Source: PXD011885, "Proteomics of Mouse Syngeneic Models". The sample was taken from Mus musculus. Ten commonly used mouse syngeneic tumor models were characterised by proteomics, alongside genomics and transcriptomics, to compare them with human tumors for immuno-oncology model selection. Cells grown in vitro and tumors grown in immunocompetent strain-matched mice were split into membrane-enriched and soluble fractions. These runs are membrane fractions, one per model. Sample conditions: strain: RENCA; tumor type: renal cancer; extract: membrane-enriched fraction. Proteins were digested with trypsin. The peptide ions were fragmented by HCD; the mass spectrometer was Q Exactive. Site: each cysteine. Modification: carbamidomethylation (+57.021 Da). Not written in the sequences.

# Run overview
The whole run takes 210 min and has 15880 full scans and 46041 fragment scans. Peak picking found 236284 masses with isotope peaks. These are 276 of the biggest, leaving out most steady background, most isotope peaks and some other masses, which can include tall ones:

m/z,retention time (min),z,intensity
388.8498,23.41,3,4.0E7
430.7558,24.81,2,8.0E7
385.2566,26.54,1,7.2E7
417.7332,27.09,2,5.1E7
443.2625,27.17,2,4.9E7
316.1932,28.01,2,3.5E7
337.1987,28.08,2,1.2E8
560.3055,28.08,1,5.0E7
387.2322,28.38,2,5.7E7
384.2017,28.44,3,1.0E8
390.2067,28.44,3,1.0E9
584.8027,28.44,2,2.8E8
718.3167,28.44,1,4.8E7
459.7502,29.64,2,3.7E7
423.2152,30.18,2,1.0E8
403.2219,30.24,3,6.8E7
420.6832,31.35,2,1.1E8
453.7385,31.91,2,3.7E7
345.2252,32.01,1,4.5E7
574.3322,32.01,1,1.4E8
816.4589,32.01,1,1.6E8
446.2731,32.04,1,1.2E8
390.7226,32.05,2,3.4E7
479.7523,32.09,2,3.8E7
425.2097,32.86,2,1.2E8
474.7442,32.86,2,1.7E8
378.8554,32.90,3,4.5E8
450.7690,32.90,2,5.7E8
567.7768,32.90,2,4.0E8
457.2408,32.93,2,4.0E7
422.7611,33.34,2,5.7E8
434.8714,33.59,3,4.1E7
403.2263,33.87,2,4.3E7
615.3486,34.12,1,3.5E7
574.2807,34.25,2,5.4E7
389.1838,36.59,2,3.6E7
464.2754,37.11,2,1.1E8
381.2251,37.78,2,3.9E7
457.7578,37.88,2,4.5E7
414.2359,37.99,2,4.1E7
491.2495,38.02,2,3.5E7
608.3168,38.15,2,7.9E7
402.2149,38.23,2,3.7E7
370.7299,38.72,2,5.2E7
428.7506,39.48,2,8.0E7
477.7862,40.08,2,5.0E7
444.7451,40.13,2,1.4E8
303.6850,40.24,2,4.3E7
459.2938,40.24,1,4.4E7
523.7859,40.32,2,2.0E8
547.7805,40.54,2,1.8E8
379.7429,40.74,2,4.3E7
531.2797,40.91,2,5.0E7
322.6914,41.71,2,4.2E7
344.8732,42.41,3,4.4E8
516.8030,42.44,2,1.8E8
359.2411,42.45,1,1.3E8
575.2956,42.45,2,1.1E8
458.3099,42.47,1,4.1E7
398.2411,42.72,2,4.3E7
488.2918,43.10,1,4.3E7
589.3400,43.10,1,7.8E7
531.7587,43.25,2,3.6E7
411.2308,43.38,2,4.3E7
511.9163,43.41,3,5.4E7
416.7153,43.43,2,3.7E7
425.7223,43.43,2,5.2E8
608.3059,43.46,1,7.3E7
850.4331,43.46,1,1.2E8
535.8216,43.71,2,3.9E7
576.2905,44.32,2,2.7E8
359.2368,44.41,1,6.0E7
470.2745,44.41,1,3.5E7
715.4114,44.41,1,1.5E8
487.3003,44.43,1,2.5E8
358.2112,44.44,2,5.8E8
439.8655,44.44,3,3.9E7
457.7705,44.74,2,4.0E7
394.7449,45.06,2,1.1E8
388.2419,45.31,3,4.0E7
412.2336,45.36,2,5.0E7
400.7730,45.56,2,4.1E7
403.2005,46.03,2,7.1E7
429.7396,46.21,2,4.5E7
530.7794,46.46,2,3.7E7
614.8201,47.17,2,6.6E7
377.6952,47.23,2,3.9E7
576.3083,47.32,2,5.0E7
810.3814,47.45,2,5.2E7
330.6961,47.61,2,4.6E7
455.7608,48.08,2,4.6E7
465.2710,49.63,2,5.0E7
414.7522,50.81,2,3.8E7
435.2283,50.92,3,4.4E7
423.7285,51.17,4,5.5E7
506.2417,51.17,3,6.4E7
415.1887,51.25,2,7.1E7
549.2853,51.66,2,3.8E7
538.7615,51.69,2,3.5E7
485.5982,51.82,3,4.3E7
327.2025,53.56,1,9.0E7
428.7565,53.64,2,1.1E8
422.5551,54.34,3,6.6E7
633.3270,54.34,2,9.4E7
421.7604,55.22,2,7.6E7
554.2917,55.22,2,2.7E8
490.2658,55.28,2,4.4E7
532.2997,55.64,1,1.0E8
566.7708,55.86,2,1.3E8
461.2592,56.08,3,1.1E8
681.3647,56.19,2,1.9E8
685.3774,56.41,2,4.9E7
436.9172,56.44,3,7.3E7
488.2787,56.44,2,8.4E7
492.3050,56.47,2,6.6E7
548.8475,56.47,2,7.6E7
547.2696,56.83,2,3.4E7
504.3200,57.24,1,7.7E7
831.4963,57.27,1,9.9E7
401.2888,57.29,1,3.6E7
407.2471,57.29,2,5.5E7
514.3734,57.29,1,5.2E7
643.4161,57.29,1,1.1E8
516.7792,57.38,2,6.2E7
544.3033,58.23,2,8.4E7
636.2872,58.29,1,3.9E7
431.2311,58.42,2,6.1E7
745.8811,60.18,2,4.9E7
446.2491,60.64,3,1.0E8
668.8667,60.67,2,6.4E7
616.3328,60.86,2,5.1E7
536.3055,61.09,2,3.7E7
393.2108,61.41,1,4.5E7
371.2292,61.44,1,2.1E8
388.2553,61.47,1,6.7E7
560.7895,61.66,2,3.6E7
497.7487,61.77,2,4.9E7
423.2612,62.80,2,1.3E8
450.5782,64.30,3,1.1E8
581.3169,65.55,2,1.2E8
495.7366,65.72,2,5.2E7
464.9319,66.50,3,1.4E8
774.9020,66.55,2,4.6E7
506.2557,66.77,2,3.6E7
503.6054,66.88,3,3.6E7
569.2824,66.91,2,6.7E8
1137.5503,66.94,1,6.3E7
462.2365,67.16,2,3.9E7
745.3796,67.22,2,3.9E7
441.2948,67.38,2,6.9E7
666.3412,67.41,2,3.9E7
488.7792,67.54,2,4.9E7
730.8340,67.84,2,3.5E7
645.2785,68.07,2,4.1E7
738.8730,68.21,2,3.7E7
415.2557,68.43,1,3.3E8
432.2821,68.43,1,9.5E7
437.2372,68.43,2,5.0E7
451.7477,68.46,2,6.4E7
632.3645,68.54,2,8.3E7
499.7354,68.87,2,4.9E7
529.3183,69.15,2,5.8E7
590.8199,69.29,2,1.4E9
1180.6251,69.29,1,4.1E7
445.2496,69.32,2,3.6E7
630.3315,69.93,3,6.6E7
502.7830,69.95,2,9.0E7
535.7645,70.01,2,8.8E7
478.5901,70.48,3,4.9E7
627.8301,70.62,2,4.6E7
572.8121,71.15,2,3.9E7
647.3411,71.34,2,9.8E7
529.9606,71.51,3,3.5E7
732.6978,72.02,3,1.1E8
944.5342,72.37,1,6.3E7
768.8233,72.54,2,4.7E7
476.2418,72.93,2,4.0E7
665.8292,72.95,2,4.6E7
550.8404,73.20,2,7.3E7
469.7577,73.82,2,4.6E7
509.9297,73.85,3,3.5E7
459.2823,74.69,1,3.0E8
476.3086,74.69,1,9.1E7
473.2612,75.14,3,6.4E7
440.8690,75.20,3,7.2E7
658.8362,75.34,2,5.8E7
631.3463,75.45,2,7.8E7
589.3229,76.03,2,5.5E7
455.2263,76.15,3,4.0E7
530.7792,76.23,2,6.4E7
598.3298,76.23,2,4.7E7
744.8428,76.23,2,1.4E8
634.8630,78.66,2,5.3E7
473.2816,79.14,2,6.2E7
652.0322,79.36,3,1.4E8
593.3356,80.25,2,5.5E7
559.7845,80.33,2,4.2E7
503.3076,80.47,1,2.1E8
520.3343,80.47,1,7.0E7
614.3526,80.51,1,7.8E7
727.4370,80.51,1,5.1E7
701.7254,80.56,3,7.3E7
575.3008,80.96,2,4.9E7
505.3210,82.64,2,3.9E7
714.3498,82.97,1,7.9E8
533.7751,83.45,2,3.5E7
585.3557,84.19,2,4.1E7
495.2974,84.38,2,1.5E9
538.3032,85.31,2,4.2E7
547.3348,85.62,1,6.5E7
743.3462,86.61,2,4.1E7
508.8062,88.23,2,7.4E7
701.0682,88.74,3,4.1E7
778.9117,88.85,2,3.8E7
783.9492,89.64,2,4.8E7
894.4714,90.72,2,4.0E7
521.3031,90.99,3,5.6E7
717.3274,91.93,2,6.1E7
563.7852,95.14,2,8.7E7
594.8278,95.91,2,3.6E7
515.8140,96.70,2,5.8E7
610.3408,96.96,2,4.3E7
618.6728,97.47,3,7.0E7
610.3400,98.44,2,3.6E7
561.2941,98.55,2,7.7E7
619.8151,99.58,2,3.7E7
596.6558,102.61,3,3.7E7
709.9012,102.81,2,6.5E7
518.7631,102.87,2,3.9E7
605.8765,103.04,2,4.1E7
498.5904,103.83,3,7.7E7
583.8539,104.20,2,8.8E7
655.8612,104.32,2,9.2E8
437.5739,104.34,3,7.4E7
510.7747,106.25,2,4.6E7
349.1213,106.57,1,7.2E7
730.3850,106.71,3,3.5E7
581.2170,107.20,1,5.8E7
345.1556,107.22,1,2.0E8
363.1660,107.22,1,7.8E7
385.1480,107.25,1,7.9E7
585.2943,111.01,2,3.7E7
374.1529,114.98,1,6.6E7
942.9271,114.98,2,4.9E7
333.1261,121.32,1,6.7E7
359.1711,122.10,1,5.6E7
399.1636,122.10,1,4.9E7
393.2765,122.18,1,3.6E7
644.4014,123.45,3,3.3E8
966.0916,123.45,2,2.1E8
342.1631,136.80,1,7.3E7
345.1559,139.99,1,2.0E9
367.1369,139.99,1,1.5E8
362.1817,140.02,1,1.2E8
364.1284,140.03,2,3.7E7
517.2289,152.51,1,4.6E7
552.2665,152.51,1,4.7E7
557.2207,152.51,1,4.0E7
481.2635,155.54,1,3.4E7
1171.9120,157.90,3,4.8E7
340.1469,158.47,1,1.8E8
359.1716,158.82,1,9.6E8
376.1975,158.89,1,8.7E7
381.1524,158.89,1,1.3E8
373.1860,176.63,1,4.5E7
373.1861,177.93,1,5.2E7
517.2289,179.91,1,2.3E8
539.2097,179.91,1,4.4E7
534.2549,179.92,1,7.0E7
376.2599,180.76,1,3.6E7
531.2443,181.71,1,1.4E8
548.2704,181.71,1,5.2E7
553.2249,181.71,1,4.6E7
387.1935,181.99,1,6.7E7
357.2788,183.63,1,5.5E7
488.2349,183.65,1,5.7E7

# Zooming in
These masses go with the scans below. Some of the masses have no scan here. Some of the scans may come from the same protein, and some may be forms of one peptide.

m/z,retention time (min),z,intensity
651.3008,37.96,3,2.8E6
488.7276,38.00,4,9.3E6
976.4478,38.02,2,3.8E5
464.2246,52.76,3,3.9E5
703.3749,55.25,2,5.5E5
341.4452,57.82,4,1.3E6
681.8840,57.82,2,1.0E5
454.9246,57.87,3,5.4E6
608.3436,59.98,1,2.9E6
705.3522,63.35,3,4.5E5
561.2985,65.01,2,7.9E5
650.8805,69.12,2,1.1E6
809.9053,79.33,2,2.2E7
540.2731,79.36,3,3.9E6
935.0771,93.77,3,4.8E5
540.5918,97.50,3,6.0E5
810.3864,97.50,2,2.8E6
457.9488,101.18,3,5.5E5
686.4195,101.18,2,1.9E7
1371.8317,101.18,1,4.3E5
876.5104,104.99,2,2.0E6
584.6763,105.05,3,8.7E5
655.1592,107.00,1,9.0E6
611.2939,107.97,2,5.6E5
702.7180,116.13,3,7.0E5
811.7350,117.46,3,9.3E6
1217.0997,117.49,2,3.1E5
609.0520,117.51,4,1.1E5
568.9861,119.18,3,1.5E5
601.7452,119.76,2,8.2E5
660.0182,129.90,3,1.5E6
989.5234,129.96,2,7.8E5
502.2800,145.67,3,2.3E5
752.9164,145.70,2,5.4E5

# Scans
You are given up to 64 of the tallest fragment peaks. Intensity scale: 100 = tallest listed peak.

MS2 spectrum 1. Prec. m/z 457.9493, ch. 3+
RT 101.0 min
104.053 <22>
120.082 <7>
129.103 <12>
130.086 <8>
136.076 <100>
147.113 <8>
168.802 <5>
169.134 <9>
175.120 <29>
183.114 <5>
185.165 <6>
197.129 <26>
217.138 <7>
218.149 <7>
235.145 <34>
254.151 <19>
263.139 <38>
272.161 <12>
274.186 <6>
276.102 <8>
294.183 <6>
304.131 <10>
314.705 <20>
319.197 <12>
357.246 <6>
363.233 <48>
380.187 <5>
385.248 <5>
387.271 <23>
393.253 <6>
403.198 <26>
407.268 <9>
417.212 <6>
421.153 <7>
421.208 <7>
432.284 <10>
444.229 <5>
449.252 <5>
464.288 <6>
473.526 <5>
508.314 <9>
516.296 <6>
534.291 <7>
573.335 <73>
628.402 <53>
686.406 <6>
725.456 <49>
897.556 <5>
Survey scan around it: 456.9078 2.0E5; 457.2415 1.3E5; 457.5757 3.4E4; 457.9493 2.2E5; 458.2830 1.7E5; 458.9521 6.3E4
Explained peaks: 129.10 y1-H2O | 130.09 y1-NH3 | 136.08 imm Y | 147.11 y1 | 169.13 internal-PV-CO | 197.13 internal-PV | 218.15 y2 | 235.15 a2 | 254.15 internal-ISA-H2O | 263.14 b2 | 272.16 internal-ISA | 294.18 internal-PPV | 314.71 y6++ | 319.20 y3 | 363.23 y7++ | 407.27 internal-IPPV | 432.28 y4 | 508.31 internal-PPVLT | 534.29 b5 | 628.40 y6 | 725.46 y7
Ranked matches:
  YVISAIPPVLTAK (confident, 99%)

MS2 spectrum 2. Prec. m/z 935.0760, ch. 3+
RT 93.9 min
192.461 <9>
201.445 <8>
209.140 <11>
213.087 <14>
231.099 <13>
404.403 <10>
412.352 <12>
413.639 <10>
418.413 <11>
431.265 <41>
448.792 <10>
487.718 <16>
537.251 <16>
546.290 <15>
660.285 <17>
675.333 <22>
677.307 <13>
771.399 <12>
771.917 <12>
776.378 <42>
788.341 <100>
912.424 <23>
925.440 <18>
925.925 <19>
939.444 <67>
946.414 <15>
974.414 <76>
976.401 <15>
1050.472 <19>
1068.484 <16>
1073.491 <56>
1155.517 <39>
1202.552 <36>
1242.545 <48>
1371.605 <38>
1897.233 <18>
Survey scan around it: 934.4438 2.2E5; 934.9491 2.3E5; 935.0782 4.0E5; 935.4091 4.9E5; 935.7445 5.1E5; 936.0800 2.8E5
Explained peaks: 209.14 a2 | 213.09 internal-ET-H2O | 231.10 internal-ET | 431.27 y4 | 487.72 b7++ | 537.25 b8++ | 546.29 y5 | 660.29 b5 | 675.33 y6 | 677.31 y12-H2O++ | 776.38 y7 | 788.34 b6 | 939.44 y8 | 974.41 b7 | 1050.47 y9-H2O | 1068.48 y9 | 1073.49 b8 | 1155.52 y10 | 1202.55 b9 | 1242.55 y11 | 1371.61 y12
Ranked matches:
  HVEMYQWVETEESSEYTEDGQVK (confident, 99%)

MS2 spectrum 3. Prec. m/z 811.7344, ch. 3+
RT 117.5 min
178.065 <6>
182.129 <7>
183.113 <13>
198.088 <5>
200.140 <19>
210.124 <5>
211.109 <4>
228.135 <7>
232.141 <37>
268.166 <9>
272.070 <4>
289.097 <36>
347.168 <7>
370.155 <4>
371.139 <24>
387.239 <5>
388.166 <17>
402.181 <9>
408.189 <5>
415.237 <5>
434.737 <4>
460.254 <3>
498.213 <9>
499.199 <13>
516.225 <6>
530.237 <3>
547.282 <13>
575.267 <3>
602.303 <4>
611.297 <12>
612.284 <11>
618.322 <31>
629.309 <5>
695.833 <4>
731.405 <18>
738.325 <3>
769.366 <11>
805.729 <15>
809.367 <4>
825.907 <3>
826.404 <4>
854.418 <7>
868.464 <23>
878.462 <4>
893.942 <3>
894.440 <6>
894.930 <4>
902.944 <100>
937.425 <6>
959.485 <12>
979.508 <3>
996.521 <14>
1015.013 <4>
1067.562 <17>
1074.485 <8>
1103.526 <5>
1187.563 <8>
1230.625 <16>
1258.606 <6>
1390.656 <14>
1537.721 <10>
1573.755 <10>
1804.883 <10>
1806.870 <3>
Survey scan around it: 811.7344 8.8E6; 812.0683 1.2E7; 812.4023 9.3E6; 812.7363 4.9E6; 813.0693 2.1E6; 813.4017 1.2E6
Explained peaks: 200.14 a2 | 210.12 b2-H2O | 211.11 b2-NH3 | 228.14 b2 | 232.14 y2 | 268.17 internal-LPG | 289.10 internal-CQ | 347.17 y3 | 370.16 b3-H2O | 371.14 b3-NH3 | 388.17 b3 | 402.18 internal-CQL | 415.24 internal-PGLF | 434.74 y8++ | 460.25 y4 | 498.21 b4-H2O | 499.20 b4-NH3 | 516.23 b4 | 547.28 y5 | 575.27 internal-PGLFC | 611.30 b5-H2O | 612.28 b5-NH3 | 618.32 y6 | 629.31 b5 | 695.83 y12++ | 731.41 y7 | 738.33 internal-PGLFCY | 769.37 y13++ | 805.73 precursor-H2O+++ | 825.91 y14++ | 826.40 y14++ 13C | 854.42 y15++ | 868.46 y8 | 878.46 b8-H2O | 893.94 y16-H2O++ | 894.44 y16-NH3++ | 902.94 y16++ | 959.49 y17++ | 996.52 y9 | 1067.56 y10 | 1103.53 y19++ | 1230.63 y11 | 1390.66 y12 | 1537.72 y13 | 1804.88 y16
Ranked matches:
  QVCQLPGLFCYAQHIASIDGR (confident, 99%)

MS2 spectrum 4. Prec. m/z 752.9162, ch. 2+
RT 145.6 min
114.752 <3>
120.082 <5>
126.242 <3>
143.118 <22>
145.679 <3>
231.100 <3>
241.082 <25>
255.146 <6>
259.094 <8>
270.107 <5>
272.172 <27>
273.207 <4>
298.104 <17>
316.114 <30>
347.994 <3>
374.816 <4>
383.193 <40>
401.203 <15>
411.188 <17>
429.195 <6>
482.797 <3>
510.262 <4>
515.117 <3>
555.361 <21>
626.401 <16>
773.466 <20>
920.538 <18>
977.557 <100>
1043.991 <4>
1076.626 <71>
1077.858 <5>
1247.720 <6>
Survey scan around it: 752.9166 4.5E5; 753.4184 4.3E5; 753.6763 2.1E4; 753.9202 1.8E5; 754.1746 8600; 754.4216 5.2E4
Explained peaks: 120.08 imm F | 231.10 a2 | 241.08 b2-H2O | 255.15 y2-NH3 | 259.09 b2 | 272.17 y2 | 298.10 b3-H2O | 316.11 b3 | 401.20 a4 | 411.19 b4-H2O | 429.20 b4 | 555.36 y5 | 626.40 y6 | 773.47 y7 | 920.54 y8 | 977.56 y9 | 1076.63 y10
Ranked matches:
  EEGIVGFFAGLIPR (confident, 99%)

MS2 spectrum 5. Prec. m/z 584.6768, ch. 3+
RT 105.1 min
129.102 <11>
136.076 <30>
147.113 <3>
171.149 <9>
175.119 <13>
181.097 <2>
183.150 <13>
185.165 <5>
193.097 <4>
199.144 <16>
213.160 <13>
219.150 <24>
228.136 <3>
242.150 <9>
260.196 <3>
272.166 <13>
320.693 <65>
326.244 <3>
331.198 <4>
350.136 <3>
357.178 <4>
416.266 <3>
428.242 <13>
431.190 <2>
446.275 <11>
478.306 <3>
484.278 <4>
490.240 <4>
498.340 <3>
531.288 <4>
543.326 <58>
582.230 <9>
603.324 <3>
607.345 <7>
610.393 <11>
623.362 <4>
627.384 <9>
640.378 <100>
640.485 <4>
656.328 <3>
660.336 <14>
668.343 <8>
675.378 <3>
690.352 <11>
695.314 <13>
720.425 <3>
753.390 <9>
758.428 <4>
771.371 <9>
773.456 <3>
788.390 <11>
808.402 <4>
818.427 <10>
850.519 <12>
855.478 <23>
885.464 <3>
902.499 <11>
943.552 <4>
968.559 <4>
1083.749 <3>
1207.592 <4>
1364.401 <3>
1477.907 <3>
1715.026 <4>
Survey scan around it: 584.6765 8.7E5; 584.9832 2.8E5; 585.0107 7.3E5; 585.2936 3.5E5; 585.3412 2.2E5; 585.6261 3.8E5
Explained peaks: 136.08 imm Y | 175.12 y1 | 185.17 a2 | 213.16 b2 | 228.14 internal-QV | 242.15 internal-IQ | 272.17 y5++ | 320.69 y6++ | 326.24 b3 | 350.14 internal-GYE | 446.28 y4 | 543.33 y5 | 610.39 b6 | 640.38 y6 | 773.46 b7 | 850.52 y8 | 885.46 b8-NH3 | 902.50 b8
Ranked matches:
  VLIQVGYEPLPPTIGR (confident, 99%)
Probable second peptide in the scan: VVLPMELPIR, 2+, precursor 583.85. Ions: 199.14 b2 | 498.34 y4 | 627.38 y5 | 758.43 y6 | 855.48 y7 | 968.56 y8

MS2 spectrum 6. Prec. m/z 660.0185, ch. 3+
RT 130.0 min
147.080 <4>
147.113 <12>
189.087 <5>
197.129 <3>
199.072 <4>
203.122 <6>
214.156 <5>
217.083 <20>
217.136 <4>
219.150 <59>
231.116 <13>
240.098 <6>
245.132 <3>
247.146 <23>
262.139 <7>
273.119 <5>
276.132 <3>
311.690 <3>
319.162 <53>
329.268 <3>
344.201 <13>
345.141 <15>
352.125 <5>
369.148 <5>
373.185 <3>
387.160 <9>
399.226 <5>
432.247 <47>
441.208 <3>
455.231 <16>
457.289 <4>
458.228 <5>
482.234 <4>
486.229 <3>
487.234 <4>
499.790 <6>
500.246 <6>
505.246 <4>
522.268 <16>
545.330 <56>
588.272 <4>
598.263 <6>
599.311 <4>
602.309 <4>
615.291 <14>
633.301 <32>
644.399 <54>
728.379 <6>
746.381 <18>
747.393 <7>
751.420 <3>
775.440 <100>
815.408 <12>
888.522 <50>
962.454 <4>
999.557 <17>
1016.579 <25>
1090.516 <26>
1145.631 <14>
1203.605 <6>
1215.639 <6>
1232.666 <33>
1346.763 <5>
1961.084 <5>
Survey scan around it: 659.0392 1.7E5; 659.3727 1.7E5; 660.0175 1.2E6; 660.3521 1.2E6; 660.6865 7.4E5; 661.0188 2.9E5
Explained peaks: 147.11 y1 | 189.09 internal-SE-CO | 199.07 internal-SE-H2O | 203.12 internal-MV-CO | 217.08 internal-SE | 217.14 internal-IM-CO | 219.15 a2 | 231.12 internal-MV | 245.13 internal-IM | 247.15 b2 | 262.14 y2 | 273.12 internal-SGQ | 319.16 y3 | 344.20 internal-IMV | 345.14 internal-SEQ | 399.23 internal-LLGD | 432.25 y4 | 458.23 internal-QISE | 487.23 b6-H2O | 499.79 y9-H2O++ | 505.25 b6 | 545.33 y5 | 615.29 b7-H2O | 633.30 b7 | 644.40 y6 | 728.38 b8-H2O | 746.38 b8 | 775.44 y7 | 815.41 b9-H2O | 888.52 y8 | 962.45 b10 | 999.56 y9-NH3 | 1016.58 y9 | 1090.52 b11 | 1145.63 y10 | 1203.61 b12 | 1215.64 y11-NH3 | 1232.67 y11
Ranked matches:
  FVGGSGQISEQIMVLLGDK (confident, 99%)

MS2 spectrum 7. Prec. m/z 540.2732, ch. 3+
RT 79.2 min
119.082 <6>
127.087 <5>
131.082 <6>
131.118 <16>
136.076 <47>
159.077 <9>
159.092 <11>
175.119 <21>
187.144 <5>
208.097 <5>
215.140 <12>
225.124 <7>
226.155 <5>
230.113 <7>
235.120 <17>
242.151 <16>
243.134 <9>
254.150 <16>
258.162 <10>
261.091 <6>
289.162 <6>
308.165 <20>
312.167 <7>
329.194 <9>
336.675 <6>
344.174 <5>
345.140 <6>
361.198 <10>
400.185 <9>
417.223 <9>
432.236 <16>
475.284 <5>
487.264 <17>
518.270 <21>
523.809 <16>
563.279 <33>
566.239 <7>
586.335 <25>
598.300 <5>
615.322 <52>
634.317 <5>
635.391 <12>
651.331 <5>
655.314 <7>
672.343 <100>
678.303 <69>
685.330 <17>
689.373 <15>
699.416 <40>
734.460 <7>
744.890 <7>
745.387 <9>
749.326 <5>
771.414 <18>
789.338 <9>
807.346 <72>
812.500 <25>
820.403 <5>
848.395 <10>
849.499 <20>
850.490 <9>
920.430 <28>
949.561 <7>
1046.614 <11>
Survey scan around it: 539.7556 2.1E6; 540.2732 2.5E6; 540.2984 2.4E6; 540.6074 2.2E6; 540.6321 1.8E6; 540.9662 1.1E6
Explained peaks: 136.08 imm Y | 159.09 imm W | 175.12 y1 | 254.15 internal-VGP | 258.16 a2 | 289.16 y2 | 308.17 y5++ | 336.68 y6++ | 417.22 y3 | 518.27 y4 | 598.30 y5-NH3 | 615.32 y5 | 655.31 y6-NH3 | 672.34 y6 | 685.33 b7 | 771.41 y7 | 820.40 a8 | 848.40 b8
Ranked matches:
  WVDVGGAYVGPTQNR (confident, 99%)
Probable second peptide in the scan: LQMEAPHIIVGTPGR, 3+, precursor 540.30. Ions: 242.15 b2 | 329.19 y3 | 487.26 y5 | 586.34 y6 | 699.42 y7 | 812.50 y8 | 949.56 y9 | 1046.61 y10

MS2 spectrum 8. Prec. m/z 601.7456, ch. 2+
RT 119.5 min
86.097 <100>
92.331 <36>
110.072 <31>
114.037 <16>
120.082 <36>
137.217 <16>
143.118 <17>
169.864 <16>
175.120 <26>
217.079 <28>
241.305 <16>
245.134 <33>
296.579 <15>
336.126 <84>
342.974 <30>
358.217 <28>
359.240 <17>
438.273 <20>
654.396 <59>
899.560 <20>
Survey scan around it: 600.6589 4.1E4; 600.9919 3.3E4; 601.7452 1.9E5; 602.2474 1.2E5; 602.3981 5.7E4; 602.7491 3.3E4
Explained peaks: nothing assigned
Ranked matches: unassigned

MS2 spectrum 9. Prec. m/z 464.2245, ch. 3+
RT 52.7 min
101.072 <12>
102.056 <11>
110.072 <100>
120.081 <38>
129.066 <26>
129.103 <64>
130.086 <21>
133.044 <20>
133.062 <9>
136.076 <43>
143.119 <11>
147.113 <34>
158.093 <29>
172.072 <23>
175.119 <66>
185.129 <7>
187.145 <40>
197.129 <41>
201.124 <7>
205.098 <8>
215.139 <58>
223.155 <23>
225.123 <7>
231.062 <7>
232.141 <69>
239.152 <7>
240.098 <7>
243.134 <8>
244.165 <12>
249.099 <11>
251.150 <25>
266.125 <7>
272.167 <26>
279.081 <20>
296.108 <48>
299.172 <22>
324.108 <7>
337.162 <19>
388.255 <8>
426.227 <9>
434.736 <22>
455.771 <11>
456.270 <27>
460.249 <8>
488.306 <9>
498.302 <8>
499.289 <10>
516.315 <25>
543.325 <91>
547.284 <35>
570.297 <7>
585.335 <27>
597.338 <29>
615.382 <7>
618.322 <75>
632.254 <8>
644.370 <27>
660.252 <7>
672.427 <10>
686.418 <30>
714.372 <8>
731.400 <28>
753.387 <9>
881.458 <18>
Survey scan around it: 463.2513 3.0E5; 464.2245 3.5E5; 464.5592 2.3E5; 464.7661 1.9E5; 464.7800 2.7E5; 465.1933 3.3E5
Against scan 3, this peptide measures about 1042.53 Da lighter. The peaks in common include that scan's y2, y4, y5, y6, y7 and y8++.
Explained peaks: 101.07 imm Q | 110.07 imm H | 133.04 a1 | 136.08 imm Y | 158.09 y1-NH3 | 175.12 y1 | 232.14 y2 | 296.11 a2 | 337.16 internal-AQH | 426.23 y8-NH3++ | 434.74 y8++ | 460.25 y4 | 547.28 y5 | 618.32 y6 | 660.25 b5 | 731.40 y7
Ranked matches:
  CYAQHIASIDGR (confident, 99%)

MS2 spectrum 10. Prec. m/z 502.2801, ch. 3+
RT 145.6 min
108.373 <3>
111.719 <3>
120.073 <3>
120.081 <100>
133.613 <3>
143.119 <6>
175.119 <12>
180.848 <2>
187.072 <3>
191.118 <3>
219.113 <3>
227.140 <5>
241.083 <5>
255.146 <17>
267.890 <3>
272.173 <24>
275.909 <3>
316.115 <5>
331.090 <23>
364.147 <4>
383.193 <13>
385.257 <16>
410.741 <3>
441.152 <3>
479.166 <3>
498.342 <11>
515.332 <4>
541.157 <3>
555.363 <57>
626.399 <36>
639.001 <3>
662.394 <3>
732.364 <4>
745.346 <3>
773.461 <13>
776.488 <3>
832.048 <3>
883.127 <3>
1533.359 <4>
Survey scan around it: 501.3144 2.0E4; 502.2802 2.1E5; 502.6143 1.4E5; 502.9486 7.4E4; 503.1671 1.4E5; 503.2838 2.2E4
Same neutral mass as scan 4, at another charge and at about the same time. The peaks in common include scan 4's b3, y2, y5 and y6.
Explained peaks: 120.08 imm F | 175.12 y1 | 187.07 internal-EG | 191.12 internal-FA-CO | 219.11 internal-FA | 241.08 b2-H2O | 255.15 y2-NH3 | 272.17 y2 | 316.12 b3 | 385.26 y3 | 498.34 y4 | 555.36 y5 | 626.40 y6 | 732.36 b7
Ranked matches:
  EEGIVGFFAGLIPR (confident, 99%)

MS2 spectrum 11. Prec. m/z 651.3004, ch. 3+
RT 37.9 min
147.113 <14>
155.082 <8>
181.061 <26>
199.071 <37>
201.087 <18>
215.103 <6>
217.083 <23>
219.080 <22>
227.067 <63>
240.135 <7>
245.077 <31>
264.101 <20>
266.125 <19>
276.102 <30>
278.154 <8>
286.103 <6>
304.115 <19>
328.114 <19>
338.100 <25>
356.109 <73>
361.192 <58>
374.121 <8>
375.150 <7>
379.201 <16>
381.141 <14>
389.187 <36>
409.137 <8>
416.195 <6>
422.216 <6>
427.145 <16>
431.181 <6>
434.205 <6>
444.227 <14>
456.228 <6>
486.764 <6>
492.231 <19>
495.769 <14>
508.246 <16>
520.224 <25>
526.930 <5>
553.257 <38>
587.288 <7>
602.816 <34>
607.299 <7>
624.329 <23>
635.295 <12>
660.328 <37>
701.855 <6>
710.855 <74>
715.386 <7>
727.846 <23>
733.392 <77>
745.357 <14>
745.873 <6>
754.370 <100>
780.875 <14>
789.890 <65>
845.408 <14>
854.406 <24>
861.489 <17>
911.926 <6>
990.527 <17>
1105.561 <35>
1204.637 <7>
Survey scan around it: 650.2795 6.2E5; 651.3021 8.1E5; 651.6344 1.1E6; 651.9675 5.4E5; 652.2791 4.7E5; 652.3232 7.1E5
Explained peaks: 147.11 y1 | 201.09 internal-EA | 215.10 internal-DV | 217.08 a2 | 227.07 b2-H2O | 245.08 b2 | 278.15 y2 | 286.10 internal-STD-H2O | 304.12 internal-STD | 356.11 b3-H2O | 361.19 y3-H2O | 374.12 b3 | 375.15 internal-ASTD | 379.20 y3 | 427.15 b4-H2O | 431.18 internal-TDVD | 486.76 y8-H2O++ | 495.77 y8++ | 508.25 y4 | 526.93 y14+++ | 587.29 internal-PKETM | 602.82 y10++ | 660.33 y11++ | 701.86 y12-H2O++ | 710.86 y12++ | 715.39 y6-H2O | 733.39 y6 | 745.36 y13-H2O++ | 754.37 y13++ | 780.88 y14-H2O++ | 789.89 y14++ | 845.41 y15-H2O++ | 854.41 y15++ | 861.49 y7 | 911.93 y16++ | 990.53 y8 | 1105.56 y9 | 1204.64 y10
Ranked matches:
  EDEASTDVDEKPKETMK (confident, 99%)

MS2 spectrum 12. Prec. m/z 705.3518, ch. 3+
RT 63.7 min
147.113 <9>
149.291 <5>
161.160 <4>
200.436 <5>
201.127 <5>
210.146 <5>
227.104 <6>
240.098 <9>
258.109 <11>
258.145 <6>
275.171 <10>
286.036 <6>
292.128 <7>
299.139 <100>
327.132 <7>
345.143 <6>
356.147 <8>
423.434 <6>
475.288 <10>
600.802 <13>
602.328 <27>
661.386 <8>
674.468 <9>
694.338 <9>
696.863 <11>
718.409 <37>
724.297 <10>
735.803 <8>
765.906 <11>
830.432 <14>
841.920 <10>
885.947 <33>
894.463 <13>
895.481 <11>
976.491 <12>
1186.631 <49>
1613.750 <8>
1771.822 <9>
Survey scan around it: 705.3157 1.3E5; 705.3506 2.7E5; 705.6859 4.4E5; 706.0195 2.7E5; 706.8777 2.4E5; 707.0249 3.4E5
Explained peaks: 147.11 y1 | 227.10 internal-PE | 240.10 internal-QE-H2O | 258.11 internal-QE | 258.15 y2-NH3 | 275.17 y2 | 292.13 internal-YQ | 299.14 a2 | 327.13 b2 | 345.14 internal-QES | 356.15 internal-PEE | 475.29 y4 | 661.39 y6 | 718.41 y7 | 765.91 y14++ | 830.43 y15++ | 885.95 y16-NH3++ | 894.46 y16++ | 1186.63 y11
Ranked matches:
  YYQESEKPEELGSVTVQK (confident, 99%)

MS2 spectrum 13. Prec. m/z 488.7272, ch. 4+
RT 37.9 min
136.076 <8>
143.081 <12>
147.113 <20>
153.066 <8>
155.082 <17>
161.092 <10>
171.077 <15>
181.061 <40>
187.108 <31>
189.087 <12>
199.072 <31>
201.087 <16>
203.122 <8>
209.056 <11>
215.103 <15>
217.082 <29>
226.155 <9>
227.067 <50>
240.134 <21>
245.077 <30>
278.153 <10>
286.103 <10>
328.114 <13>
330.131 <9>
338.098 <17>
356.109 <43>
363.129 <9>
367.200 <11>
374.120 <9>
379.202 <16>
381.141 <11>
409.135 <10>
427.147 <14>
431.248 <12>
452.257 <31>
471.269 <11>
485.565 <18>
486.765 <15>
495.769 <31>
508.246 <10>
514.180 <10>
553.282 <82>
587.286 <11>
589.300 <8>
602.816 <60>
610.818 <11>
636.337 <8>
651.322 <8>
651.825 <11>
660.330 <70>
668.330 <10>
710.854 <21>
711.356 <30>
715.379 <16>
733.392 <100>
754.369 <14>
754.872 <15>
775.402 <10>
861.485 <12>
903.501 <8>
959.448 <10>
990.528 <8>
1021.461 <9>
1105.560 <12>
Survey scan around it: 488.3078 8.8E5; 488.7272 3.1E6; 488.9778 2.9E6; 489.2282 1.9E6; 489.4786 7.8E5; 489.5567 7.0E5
Same neutral mass as scan 11, in a different charge state and at about the same time. The peaks in common include scan 11's y7, y8, y8++, y9, y10++, y11++, y12++ and y13++.
Explained peaks: 147.11 y1 | 161.09 internal-ST-CO | 171.08 internal-ST-H2O | 187.11 internal-DV-CO | 189.09 internal-ST | 201.09 internal-EA | 215.10 internal-DV | 217.08 a2 | 226.16 internal-KP | 227.07 b2-H2O | 245.08 b2 | 278.15 y2 | 330.13 internal-DVD | 356.11 b3-H2O | 367.20 y6++ | 374.12 b3 | 379.20 y3 | 427.15 b4-H2O | 431.25 y7++ | 486.77 y8-H2O++ | 495.77 y8++ | 508.25 y4 | 514.18 b5-H2O | 553.28 y9++ | 587.29 internal-PKETM | 602.82 y10++ | 636.34 y5 | 651.32 y11-H2O++ | 651.83 y11-H2O++ 13C | 660.33 y11++ | 710.85 y12++ | 711.36 y12++ 13C | 715.38 y6-H2O | 733.39 y6 | 754.37 y13++ | 754.87 y13++ 13C | 861.49 y7 | 990.53 y8 | 1105.56 y9
Ranked matches:
  EDEASTDVDEKPKETMK (confident, 99%)

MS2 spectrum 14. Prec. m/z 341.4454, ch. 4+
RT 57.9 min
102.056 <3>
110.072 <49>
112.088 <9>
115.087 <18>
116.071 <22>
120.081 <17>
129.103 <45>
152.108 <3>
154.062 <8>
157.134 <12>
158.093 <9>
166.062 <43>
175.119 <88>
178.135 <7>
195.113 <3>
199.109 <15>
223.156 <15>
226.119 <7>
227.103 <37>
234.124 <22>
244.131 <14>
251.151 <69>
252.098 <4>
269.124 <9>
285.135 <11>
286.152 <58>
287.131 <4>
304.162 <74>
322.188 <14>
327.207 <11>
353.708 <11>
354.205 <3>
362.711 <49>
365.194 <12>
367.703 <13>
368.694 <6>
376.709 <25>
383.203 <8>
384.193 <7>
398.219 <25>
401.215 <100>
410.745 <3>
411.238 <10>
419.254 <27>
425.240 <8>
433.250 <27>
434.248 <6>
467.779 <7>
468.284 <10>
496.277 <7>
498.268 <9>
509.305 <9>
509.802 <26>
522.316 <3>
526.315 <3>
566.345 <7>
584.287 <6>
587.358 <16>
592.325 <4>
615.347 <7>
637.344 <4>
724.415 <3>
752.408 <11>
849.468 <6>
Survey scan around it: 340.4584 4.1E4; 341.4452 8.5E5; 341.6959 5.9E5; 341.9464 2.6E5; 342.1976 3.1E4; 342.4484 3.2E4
Explained peaks: 102.06 imm E | 110.07 imm H | 112.09 imm R-NH3 | 120.08 imm F | 158.09 y1-NH3 | 175.12 y1 | 195.11 internal-PP | 199.11 internal-PE-CO | 223.16 a2 | 227.10 internal-PE | 251.15 b2 | 285.14 internal-HF | 286.15 y2-H2O | 304.16 y2 | 367.70 b6-H2O++ | 376.71 b6++ | 383.20 y3-H2O | 384.19 y3-NH3 | 398.22 b3 | 401.22 y3 | 433.25 b7++ | 468.28 internal-KPEL | 498.27 y4 | 526.32 b4 | 724.42 a6 | 752.41 b6
Ranked matches:
  IHFKPELPPER (confident, 99%)

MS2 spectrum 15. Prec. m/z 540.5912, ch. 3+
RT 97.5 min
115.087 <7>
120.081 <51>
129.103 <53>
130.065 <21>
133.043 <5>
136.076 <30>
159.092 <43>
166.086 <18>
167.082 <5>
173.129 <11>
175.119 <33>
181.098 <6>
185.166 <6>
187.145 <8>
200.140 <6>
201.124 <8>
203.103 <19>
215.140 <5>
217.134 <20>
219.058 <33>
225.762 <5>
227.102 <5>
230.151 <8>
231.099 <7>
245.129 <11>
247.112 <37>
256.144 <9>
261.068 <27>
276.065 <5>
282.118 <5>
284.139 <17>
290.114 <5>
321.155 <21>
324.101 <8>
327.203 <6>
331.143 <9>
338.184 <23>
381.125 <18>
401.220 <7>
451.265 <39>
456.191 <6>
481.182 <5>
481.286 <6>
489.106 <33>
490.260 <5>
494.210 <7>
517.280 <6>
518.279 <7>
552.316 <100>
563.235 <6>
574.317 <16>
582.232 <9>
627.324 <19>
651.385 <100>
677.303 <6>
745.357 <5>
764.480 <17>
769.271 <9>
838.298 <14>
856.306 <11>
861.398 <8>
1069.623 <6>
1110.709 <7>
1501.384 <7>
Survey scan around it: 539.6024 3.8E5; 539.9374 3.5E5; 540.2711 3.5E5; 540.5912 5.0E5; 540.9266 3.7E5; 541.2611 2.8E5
Explained peaks: 133.04 imm C(cam) | 136.08 imm Y | 175.12 y1 | 321.16 y2-NH3 | 324.10 b2 | 331.14 internal-CGL | 338.18 y2 | 381.13 b3 | 451.27 y3 | 494.21 b4 | 552.32 y4 | 651.39 y5 | 764.48 y6 | 769.27 b6 | 838.30 b7-H2O | 856.31 b7
Ranked matches:
  YCGLCDSIVTIYR (confident, 99%)

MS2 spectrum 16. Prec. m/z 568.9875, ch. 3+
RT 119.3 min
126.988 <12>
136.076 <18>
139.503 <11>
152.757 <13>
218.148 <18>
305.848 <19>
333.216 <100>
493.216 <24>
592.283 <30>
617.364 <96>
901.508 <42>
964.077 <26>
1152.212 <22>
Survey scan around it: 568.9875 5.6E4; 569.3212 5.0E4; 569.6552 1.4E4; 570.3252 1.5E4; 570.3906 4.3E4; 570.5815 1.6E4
Explained peaks: 218.15 y2 | 493.22 b4 | 592.28 b5 | 617.36 y7 | 901.51 y11
Ranked matches:
  MFDVVVIGGGISGLAAAK (fairly confident, 90%)

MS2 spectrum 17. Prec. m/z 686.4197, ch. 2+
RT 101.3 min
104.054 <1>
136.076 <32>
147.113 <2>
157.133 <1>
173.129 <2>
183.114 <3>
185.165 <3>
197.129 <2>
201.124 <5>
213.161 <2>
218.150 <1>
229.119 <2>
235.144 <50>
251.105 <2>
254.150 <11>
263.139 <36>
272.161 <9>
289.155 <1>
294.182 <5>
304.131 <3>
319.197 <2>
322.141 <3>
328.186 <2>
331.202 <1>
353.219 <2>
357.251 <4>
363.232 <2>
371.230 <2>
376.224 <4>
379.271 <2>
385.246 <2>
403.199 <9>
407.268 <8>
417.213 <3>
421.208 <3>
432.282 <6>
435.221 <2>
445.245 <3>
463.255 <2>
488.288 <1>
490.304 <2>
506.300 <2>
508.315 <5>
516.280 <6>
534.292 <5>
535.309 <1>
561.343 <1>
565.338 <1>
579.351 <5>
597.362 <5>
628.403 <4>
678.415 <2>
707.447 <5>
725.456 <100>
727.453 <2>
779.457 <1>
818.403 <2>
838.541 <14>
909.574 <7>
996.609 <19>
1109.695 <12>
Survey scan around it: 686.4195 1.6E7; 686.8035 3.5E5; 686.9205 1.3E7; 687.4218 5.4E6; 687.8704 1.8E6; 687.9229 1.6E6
Same neutral mass as scan 1, at another charge and at about the same time. Shared peaks include scan 1's b5, y1, y2, y3, y4, y6, y7 and y7++.
Explained peaks: 136.08 imm Y | 147.11 y1 | 185.17 internal-VI-CO | 197.13 internal-PV | 201.12 y2-NH3 | 213.16 internal-VI | 218.15 y2 | 235.14 a2 | 254.15 internal-ISA-H2O | 263.14 b2 | 272.16 internal-ISA | 294.18 internal-PPV | 319.20 y3 | 363.23 y7++ | 371.23 internal-VISA | 376.22 b3 | 385.25 internal-ISAI | 407.27 internal-IPPV | 432.28 y4 | 445.25 b4-H2O | 463.26 b4 | 506.30 a5 | 508.32 internal-PPVLT | 516.28 b5-H2O | 534.29 b5 | 579.35 internal-PPVLTA | 628.40 y6 | 707.45 y7-H2O | 725.46 y7 | 838.54 y8 | 909.57 y9 | 996.61 y10 | 1109.70 y11
Ranked matches:
  YVISAIPPVLTAK (confident, 99%)

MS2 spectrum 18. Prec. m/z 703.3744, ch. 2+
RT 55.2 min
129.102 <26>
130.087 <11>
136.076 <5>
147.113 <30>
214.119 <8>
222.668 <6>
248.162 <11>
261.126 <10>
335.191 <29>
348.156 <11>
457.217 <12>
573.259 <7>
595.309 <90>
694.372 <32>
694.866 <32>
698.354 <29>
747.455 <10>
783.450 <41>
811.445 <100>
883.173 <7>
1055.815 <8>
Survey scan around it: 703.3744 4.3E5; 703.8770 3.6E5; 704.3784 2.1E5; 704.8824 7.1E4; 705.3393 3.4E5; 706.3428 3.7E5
Explained peaks: 129.10 y1-H2O | 130.09 y1-NH3 | 136.08 imm Y | 147.11 y1 | 248.16 y2 | 261.13 internal-PY | 335.19 y3 | 348.16 internal-PYS | 457.22 b4 | 595.31 y5 | 694.37 precursor-H2O++ | 694.87 precursor-NH3++ | 698.35 b6 | 783.45 a7 | 811.45 b7
Ranked matches:
  QRGDQLIPYSTK (fairly confident, 90%)

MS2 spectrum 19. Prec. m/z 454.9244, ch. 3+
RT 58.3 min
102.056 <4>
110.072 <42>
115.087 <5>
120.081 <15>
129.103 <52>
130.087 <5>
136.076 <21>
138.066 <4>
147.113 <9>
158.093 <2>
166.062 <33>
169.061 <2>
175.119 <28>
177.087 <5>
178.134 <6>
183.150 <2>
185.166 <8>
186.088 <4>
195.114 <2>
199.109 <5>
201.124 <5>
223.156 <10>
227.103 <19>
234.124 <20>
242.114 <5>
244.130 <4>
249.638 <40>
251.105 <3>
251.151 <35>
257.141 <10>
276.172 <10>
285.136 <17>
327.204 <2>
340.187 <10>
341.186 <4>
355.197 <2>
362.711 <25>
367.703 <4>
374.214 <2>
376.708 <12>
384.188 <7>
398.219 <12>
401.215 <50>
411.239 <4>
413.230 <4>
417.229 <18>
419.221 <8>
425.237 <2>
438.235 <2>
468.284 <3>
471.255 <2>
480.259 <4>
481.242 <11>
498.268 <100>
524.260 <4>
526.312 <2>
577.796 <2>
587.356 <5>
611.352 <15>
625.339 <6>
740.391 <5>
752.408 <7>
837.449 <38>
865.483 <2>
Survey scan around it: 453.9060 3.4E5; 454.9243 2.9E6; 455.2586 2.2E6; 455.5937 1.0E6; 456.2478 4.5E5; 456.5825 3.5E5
The same neutral mass as scan 14, in a different charge state and at about the same time. Recurring here: that scan's b2, b3, b4, b6, b6++, y1, y3 and y4.
Explained peaks: 102.06 imm E | 110.07 imm H | 120.08 imm F | 158.09 y1-NH3 | 175.12 y1 | 195.11 internal-PP | 199.11 internal-PE-CO | 223.16 a2 | 227.10 internal-PE | 249.64 y4++ | 251.15 b2 | 257.14 internal-HF-CO | 276.17 internal-FK | 285.14 internal-HF | 340.19 internal-PEL | 355.20 internal-KPE | 367.70 b6-H2O++ | 376.71 b6++ | 384.19 y3-NH3 | 398.22 b3 | 401.22 y3 | 413.23 internal-HFK | 417.23 y10+++ | 468.28 internal-KPEL | 480.26 y4-H2O | 481.24 y4-NH3 | 498.27 y4 | 526.31 b4 | 611.35 y5 | 625.34 y10++ | 740.39 y6 | 752.41 b6 | 837.45 y7
Ranked matches:
  IHFKPELPPER (confident, 99%)

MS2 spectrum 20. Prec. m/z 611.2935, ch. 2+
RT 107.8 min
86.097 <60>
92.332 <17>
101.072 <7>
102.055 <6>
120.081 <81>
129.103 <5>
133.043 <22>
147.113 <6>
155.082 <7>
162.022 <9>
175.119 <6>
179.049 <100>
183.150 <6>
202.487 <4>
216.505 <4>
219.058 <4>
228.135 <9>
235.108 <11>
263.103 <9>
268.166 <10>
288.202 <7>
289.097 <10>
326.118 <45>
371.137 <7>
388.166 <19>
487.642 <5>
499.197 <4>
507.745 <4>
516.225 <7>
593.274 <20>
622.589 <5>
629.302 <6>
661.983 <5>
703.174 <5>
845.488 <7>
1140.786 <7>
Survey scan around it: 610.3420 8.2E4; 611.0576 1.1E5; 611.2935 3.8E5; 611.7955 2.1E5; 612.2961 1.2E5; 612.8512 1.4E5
Compared with scan 3, the neutral mass is about 1211.61 Da lighter. Shared peaks include that scan's b2, b3 and b4. Shifted by that mass: scan 3's y12 to 179.05 (y1 here), y13 to 326.12 (y2 here), y16 to 593.27 (y5 here).
Explained peaks: 86.10 imm L/I | 101.07 a1 | 120.08 imm F | 133.04 imm C(cam) | 155.08 internal-PG | 179.05 y1 | 228.14 b2 | 268.17 internal-LPG | 289.10 internal-CQ | 326.12 y2 | 371.14 b3-NH3 | 388.17 b3 | 499.20 b4-NH3 | 516.23 b4 | 593.27 y5
Ranked matches:
  QVCQLPGLFC (confident, 99%)

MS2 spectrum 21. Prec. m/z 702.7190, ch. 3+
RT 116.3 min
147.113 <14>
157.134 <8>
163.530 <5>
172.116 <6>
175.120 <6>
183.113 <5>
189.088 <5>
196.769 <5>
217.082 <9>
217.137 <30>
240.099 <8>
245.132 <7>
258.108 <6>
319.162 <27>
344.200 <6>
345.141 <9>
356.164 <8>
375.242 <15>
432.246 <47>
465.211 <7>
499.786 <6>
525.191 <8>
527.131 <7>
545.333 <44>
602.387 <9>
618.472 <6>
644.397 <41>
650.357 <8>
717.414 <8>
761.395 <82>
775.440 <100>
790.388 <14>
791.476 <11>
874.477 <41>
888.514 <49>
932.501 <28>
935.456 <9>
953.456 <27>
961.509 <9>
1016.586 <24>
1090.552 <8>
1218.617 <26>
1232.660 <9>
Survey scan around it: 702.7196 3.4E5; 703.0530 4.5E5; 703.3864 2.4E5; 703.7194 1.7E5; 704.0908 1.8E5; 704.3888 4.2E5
Relative to scan 6, the neutral mass is about 128.10 Da heavier. Recurring here: that scan's y3, y4, y5, y6, y7, y8, y9 and y11. Shifted by that mass: that scan's b2 to 375.24 (b3 here), b7 to 761.40 (b8 here), b8 to 874.48 (b9 here), b10 to 1090.55 (b11 here), b11 to 1218.62 (b12 here).
Explained peaks: 147.11 y1 | 189.09 internal-SE-CO | 217.08 internal-SE | 240.10 internal-EQ-H2O | 258.11 internal-EQ | 319.16 y3 | 345.14 internal-SEQ | 375.24 b3 | 432.25 y4 | 499.79 y9-H2O++ | 545.33 y5 | 644.40 y6 | 761.40 b8 | 775.44 y7 | 874.48 b9 | 888.51 y8 | 961.51 b10 | 1016.59 y9 | 1090.55 b11 | 1218.62 b12 | 1232.66 y11
Ranked matches:
  KFVGGSGQISEQIMVLLGDK (confident, 99%)
Probable second peptide in the scan: MLVDDIGDVTITNDGATILK, 3+, precursor 702.04. Ions: 245.13 b2 | 344.20 b3 | 602.39 y6 | 717.41 y7 | 932.50 y9

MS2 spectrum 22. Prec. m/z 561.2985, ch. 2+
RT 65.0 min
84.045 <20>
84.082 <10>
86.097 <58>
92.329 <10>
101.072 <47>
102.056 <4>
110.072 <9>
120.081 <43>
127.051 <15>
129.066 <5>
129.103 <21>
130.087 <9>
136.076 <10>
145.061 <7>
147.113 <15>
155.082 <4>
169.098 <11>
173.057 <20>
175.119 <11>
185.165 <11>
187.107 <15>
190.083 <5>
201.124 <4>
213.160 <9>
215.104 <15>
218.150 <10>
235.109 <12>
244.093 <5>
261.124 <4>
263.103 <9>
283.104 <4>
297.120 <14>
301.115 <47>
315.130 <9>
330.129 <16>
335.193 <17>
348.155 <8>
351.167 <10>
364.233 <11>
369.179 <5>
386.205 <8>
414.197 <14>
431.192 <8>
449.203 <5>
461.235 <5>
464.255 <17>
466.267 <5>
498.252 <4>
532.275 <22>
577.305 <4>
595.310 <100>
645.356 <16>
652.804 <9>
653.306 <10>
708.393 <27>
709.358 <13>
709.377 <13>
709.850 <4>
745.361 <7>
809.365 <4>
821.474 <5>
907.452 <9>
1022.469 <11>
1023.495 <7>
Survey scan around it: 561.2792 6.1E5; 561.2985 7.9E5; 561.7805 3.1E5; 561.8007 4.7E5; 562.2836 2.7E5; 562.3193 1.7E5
Relative to scan 18, the neutral mass is about 284.15 Da lighter. Recurring here: scan 18's y1, y3 and y5. Moved by the same mass: that scan's b6 to 414.20 (b4 here).
Explained peaks: 84.05 imm Q-NH3 | 84.08 imm K-NH3 | 86.10 imm L/I | 101.07 imm Q | 129.10 y1-H2O | 130.09 y1-NH3 | 136.08 imm Y | 145.06 a2 | 147.11 y1 | 173.06 b2 | 283.10 b3-H2O | 301.12 b3 | 335.19 y3 | 348.16 internal-PYS | 386.21 a4 | 414.20 b4 | 449.20 internal-PYST | 466.27 y8-H2O++ | 498.25 y4 | 595.31 y5 | 708.39 y6 | 821.47 y7
Ranked matches:
  GDQLIPYSTK (confident, 99%)

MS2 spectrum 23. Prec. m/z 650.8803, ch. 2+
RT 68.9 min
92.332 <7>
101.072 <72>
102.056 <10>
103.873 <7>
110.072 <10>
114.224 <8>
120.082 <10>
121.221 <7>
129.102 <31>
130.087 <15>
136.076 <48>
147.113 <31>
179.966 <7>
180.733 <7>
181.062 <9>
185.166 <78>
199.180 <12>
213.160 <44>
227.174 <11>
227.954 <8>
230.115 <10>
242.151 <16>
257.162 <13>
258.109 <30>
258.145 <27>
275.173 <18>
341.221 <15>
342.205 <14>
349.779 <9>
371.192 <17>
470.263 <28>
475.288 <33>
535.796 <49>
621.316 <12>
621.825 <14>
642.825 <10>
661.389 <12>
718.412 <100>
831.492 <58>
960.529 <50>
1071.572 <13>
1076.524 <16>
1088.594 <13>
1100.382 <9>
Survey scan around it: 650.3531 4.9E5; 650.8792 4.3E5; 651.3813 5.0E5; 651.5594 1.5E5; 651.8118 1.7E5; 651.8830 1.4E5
Explained peaks: 101.07 imm Q | 102.06 imm E | 129.10 y1-H2O | 130.09 y1-NH3 | 147.11 y1 | 185.17 a2 | 213.16 b2 | 230.12 internal-QE-CO | 242.15 internal-LQ | 257.16 y2-H2O | 258.11 internal-QE | 258.15 y2-NH3 | 275.17 y2 | 341.22 b3 | 371.19 internal-LQE | 470.26 b4 | 475.29 y4 | 535.80 y10-H2O++ | 661.39 y6 | 718.41 y7 | 831.49 y8 | 960.53 y9 | 1071.57 y10-NH3 | 1088.59 y10
Ranked matches:
  VLQELGSVTVQK (confident, 99%)

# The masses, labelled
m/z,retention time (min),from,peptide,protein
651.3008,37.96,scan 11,EDEASTDVDEKPKETMK,Slc16a1
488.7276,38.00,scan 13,EDEASTDVDEKPKETMK,Slc16a1
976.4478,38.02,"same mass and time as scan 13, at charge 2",EDEASTDVDEKPKETMK,Slc16a1
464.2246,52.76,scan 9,CYAQHIASIDGR,Mtch2
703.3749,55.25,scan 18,QRGDQLIPYSTK,Tmem43
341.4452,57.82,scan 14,IHFKPELPPER,Maoa
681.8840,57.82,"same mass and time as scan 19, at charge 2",IHFKPELPPER,Maoa
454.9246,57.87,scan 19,IHFKPELPPER,Maoa
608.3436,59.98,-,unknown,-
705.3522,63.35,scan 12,YYQESEKPEELGSVTVQK,Mtch2
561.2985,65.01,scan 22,GDQLIPYSTK,Tmem43
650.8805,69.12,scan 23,VLQELGSVTVQK,a variant or close relative of Mtch2
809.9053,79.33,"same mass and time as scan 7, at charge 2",WVDVGGAYVGPTQNR,Maoa
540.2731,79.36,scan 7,WVDVGGAYVGPTQNR,Maoa
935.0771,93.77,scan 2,HVEMYQWVETEESSEYTEDGQVK,Tmem43
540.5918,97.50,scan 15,YCGLCDSIVTIYR,Mtch2
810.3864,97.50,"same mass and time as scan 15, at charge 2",YCGLCDSIVTIYR,Mtch2
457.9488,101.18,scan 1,YVISAIPPVLTAK,Maoa
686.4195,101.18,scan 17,YVISAIPPVLTAK,Maoa
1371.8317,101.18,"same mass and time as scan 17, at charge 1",YVISAIPPVLTAK,Maoa
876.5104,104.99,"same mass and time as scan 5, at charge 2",VLIQVGYEPLPPTIGR,Mtch2
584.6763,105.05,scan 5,VLIQVGYEPLPPTIGR,Mtch2
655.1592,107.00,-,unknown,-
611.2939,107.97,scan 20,QVCQLPGLFC,Mtch2
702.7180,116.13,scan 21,KFVGGSGQISEQIMVLLGDK,Maoa
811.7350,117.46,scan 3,QVCQLPGLFCYAQHIASIDGR,Mtch2
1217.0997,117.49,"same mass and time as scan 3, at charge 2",QVCQLPGLFCYAQHIASIDGR,Mtch2
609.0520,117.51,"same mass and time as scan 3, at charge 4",QVCQLPGLFCYAQHIASIDGR,Mtch2
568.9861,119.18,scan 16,MFDVVVIGGGISGLAAAK,Maoa
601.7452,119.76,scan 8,unknown,-
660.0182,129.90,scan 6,FVGGSGQISEQIMVLLGDK,Maoa
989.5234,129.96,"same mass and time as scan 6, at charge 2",FVGGSGQISEQIMVLLGDK,Maoa
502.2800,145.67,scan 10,EEGIVGFFAGLIPR,Mtch2
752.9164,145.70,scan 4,EEGIVGFFAGLIPR,Mtch2

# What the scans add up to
- Scans 1, 6, 7, 14, 16, 17, 19 and 21: 6 peptides of Amine oxidase [flavin-containing] A (Maoa, Q64133). These scans cover residues 13-30, 62-76, 218-237 and 268-291 of its 526 residues.
- Scans 2, 18 and 22: 3 peptides of Transmembrane protein 43 (Tmem43, Q9DBS1). These scans cover residues 118-140 and 267-278 of its 400 residues.
- Scans 3, 4, 5, 9, 10, 12, 15, 20 and 23: 8 peptides of Mitochondrial carrier homolog 2 (Mtch2, Q791V5) or of its close relatives.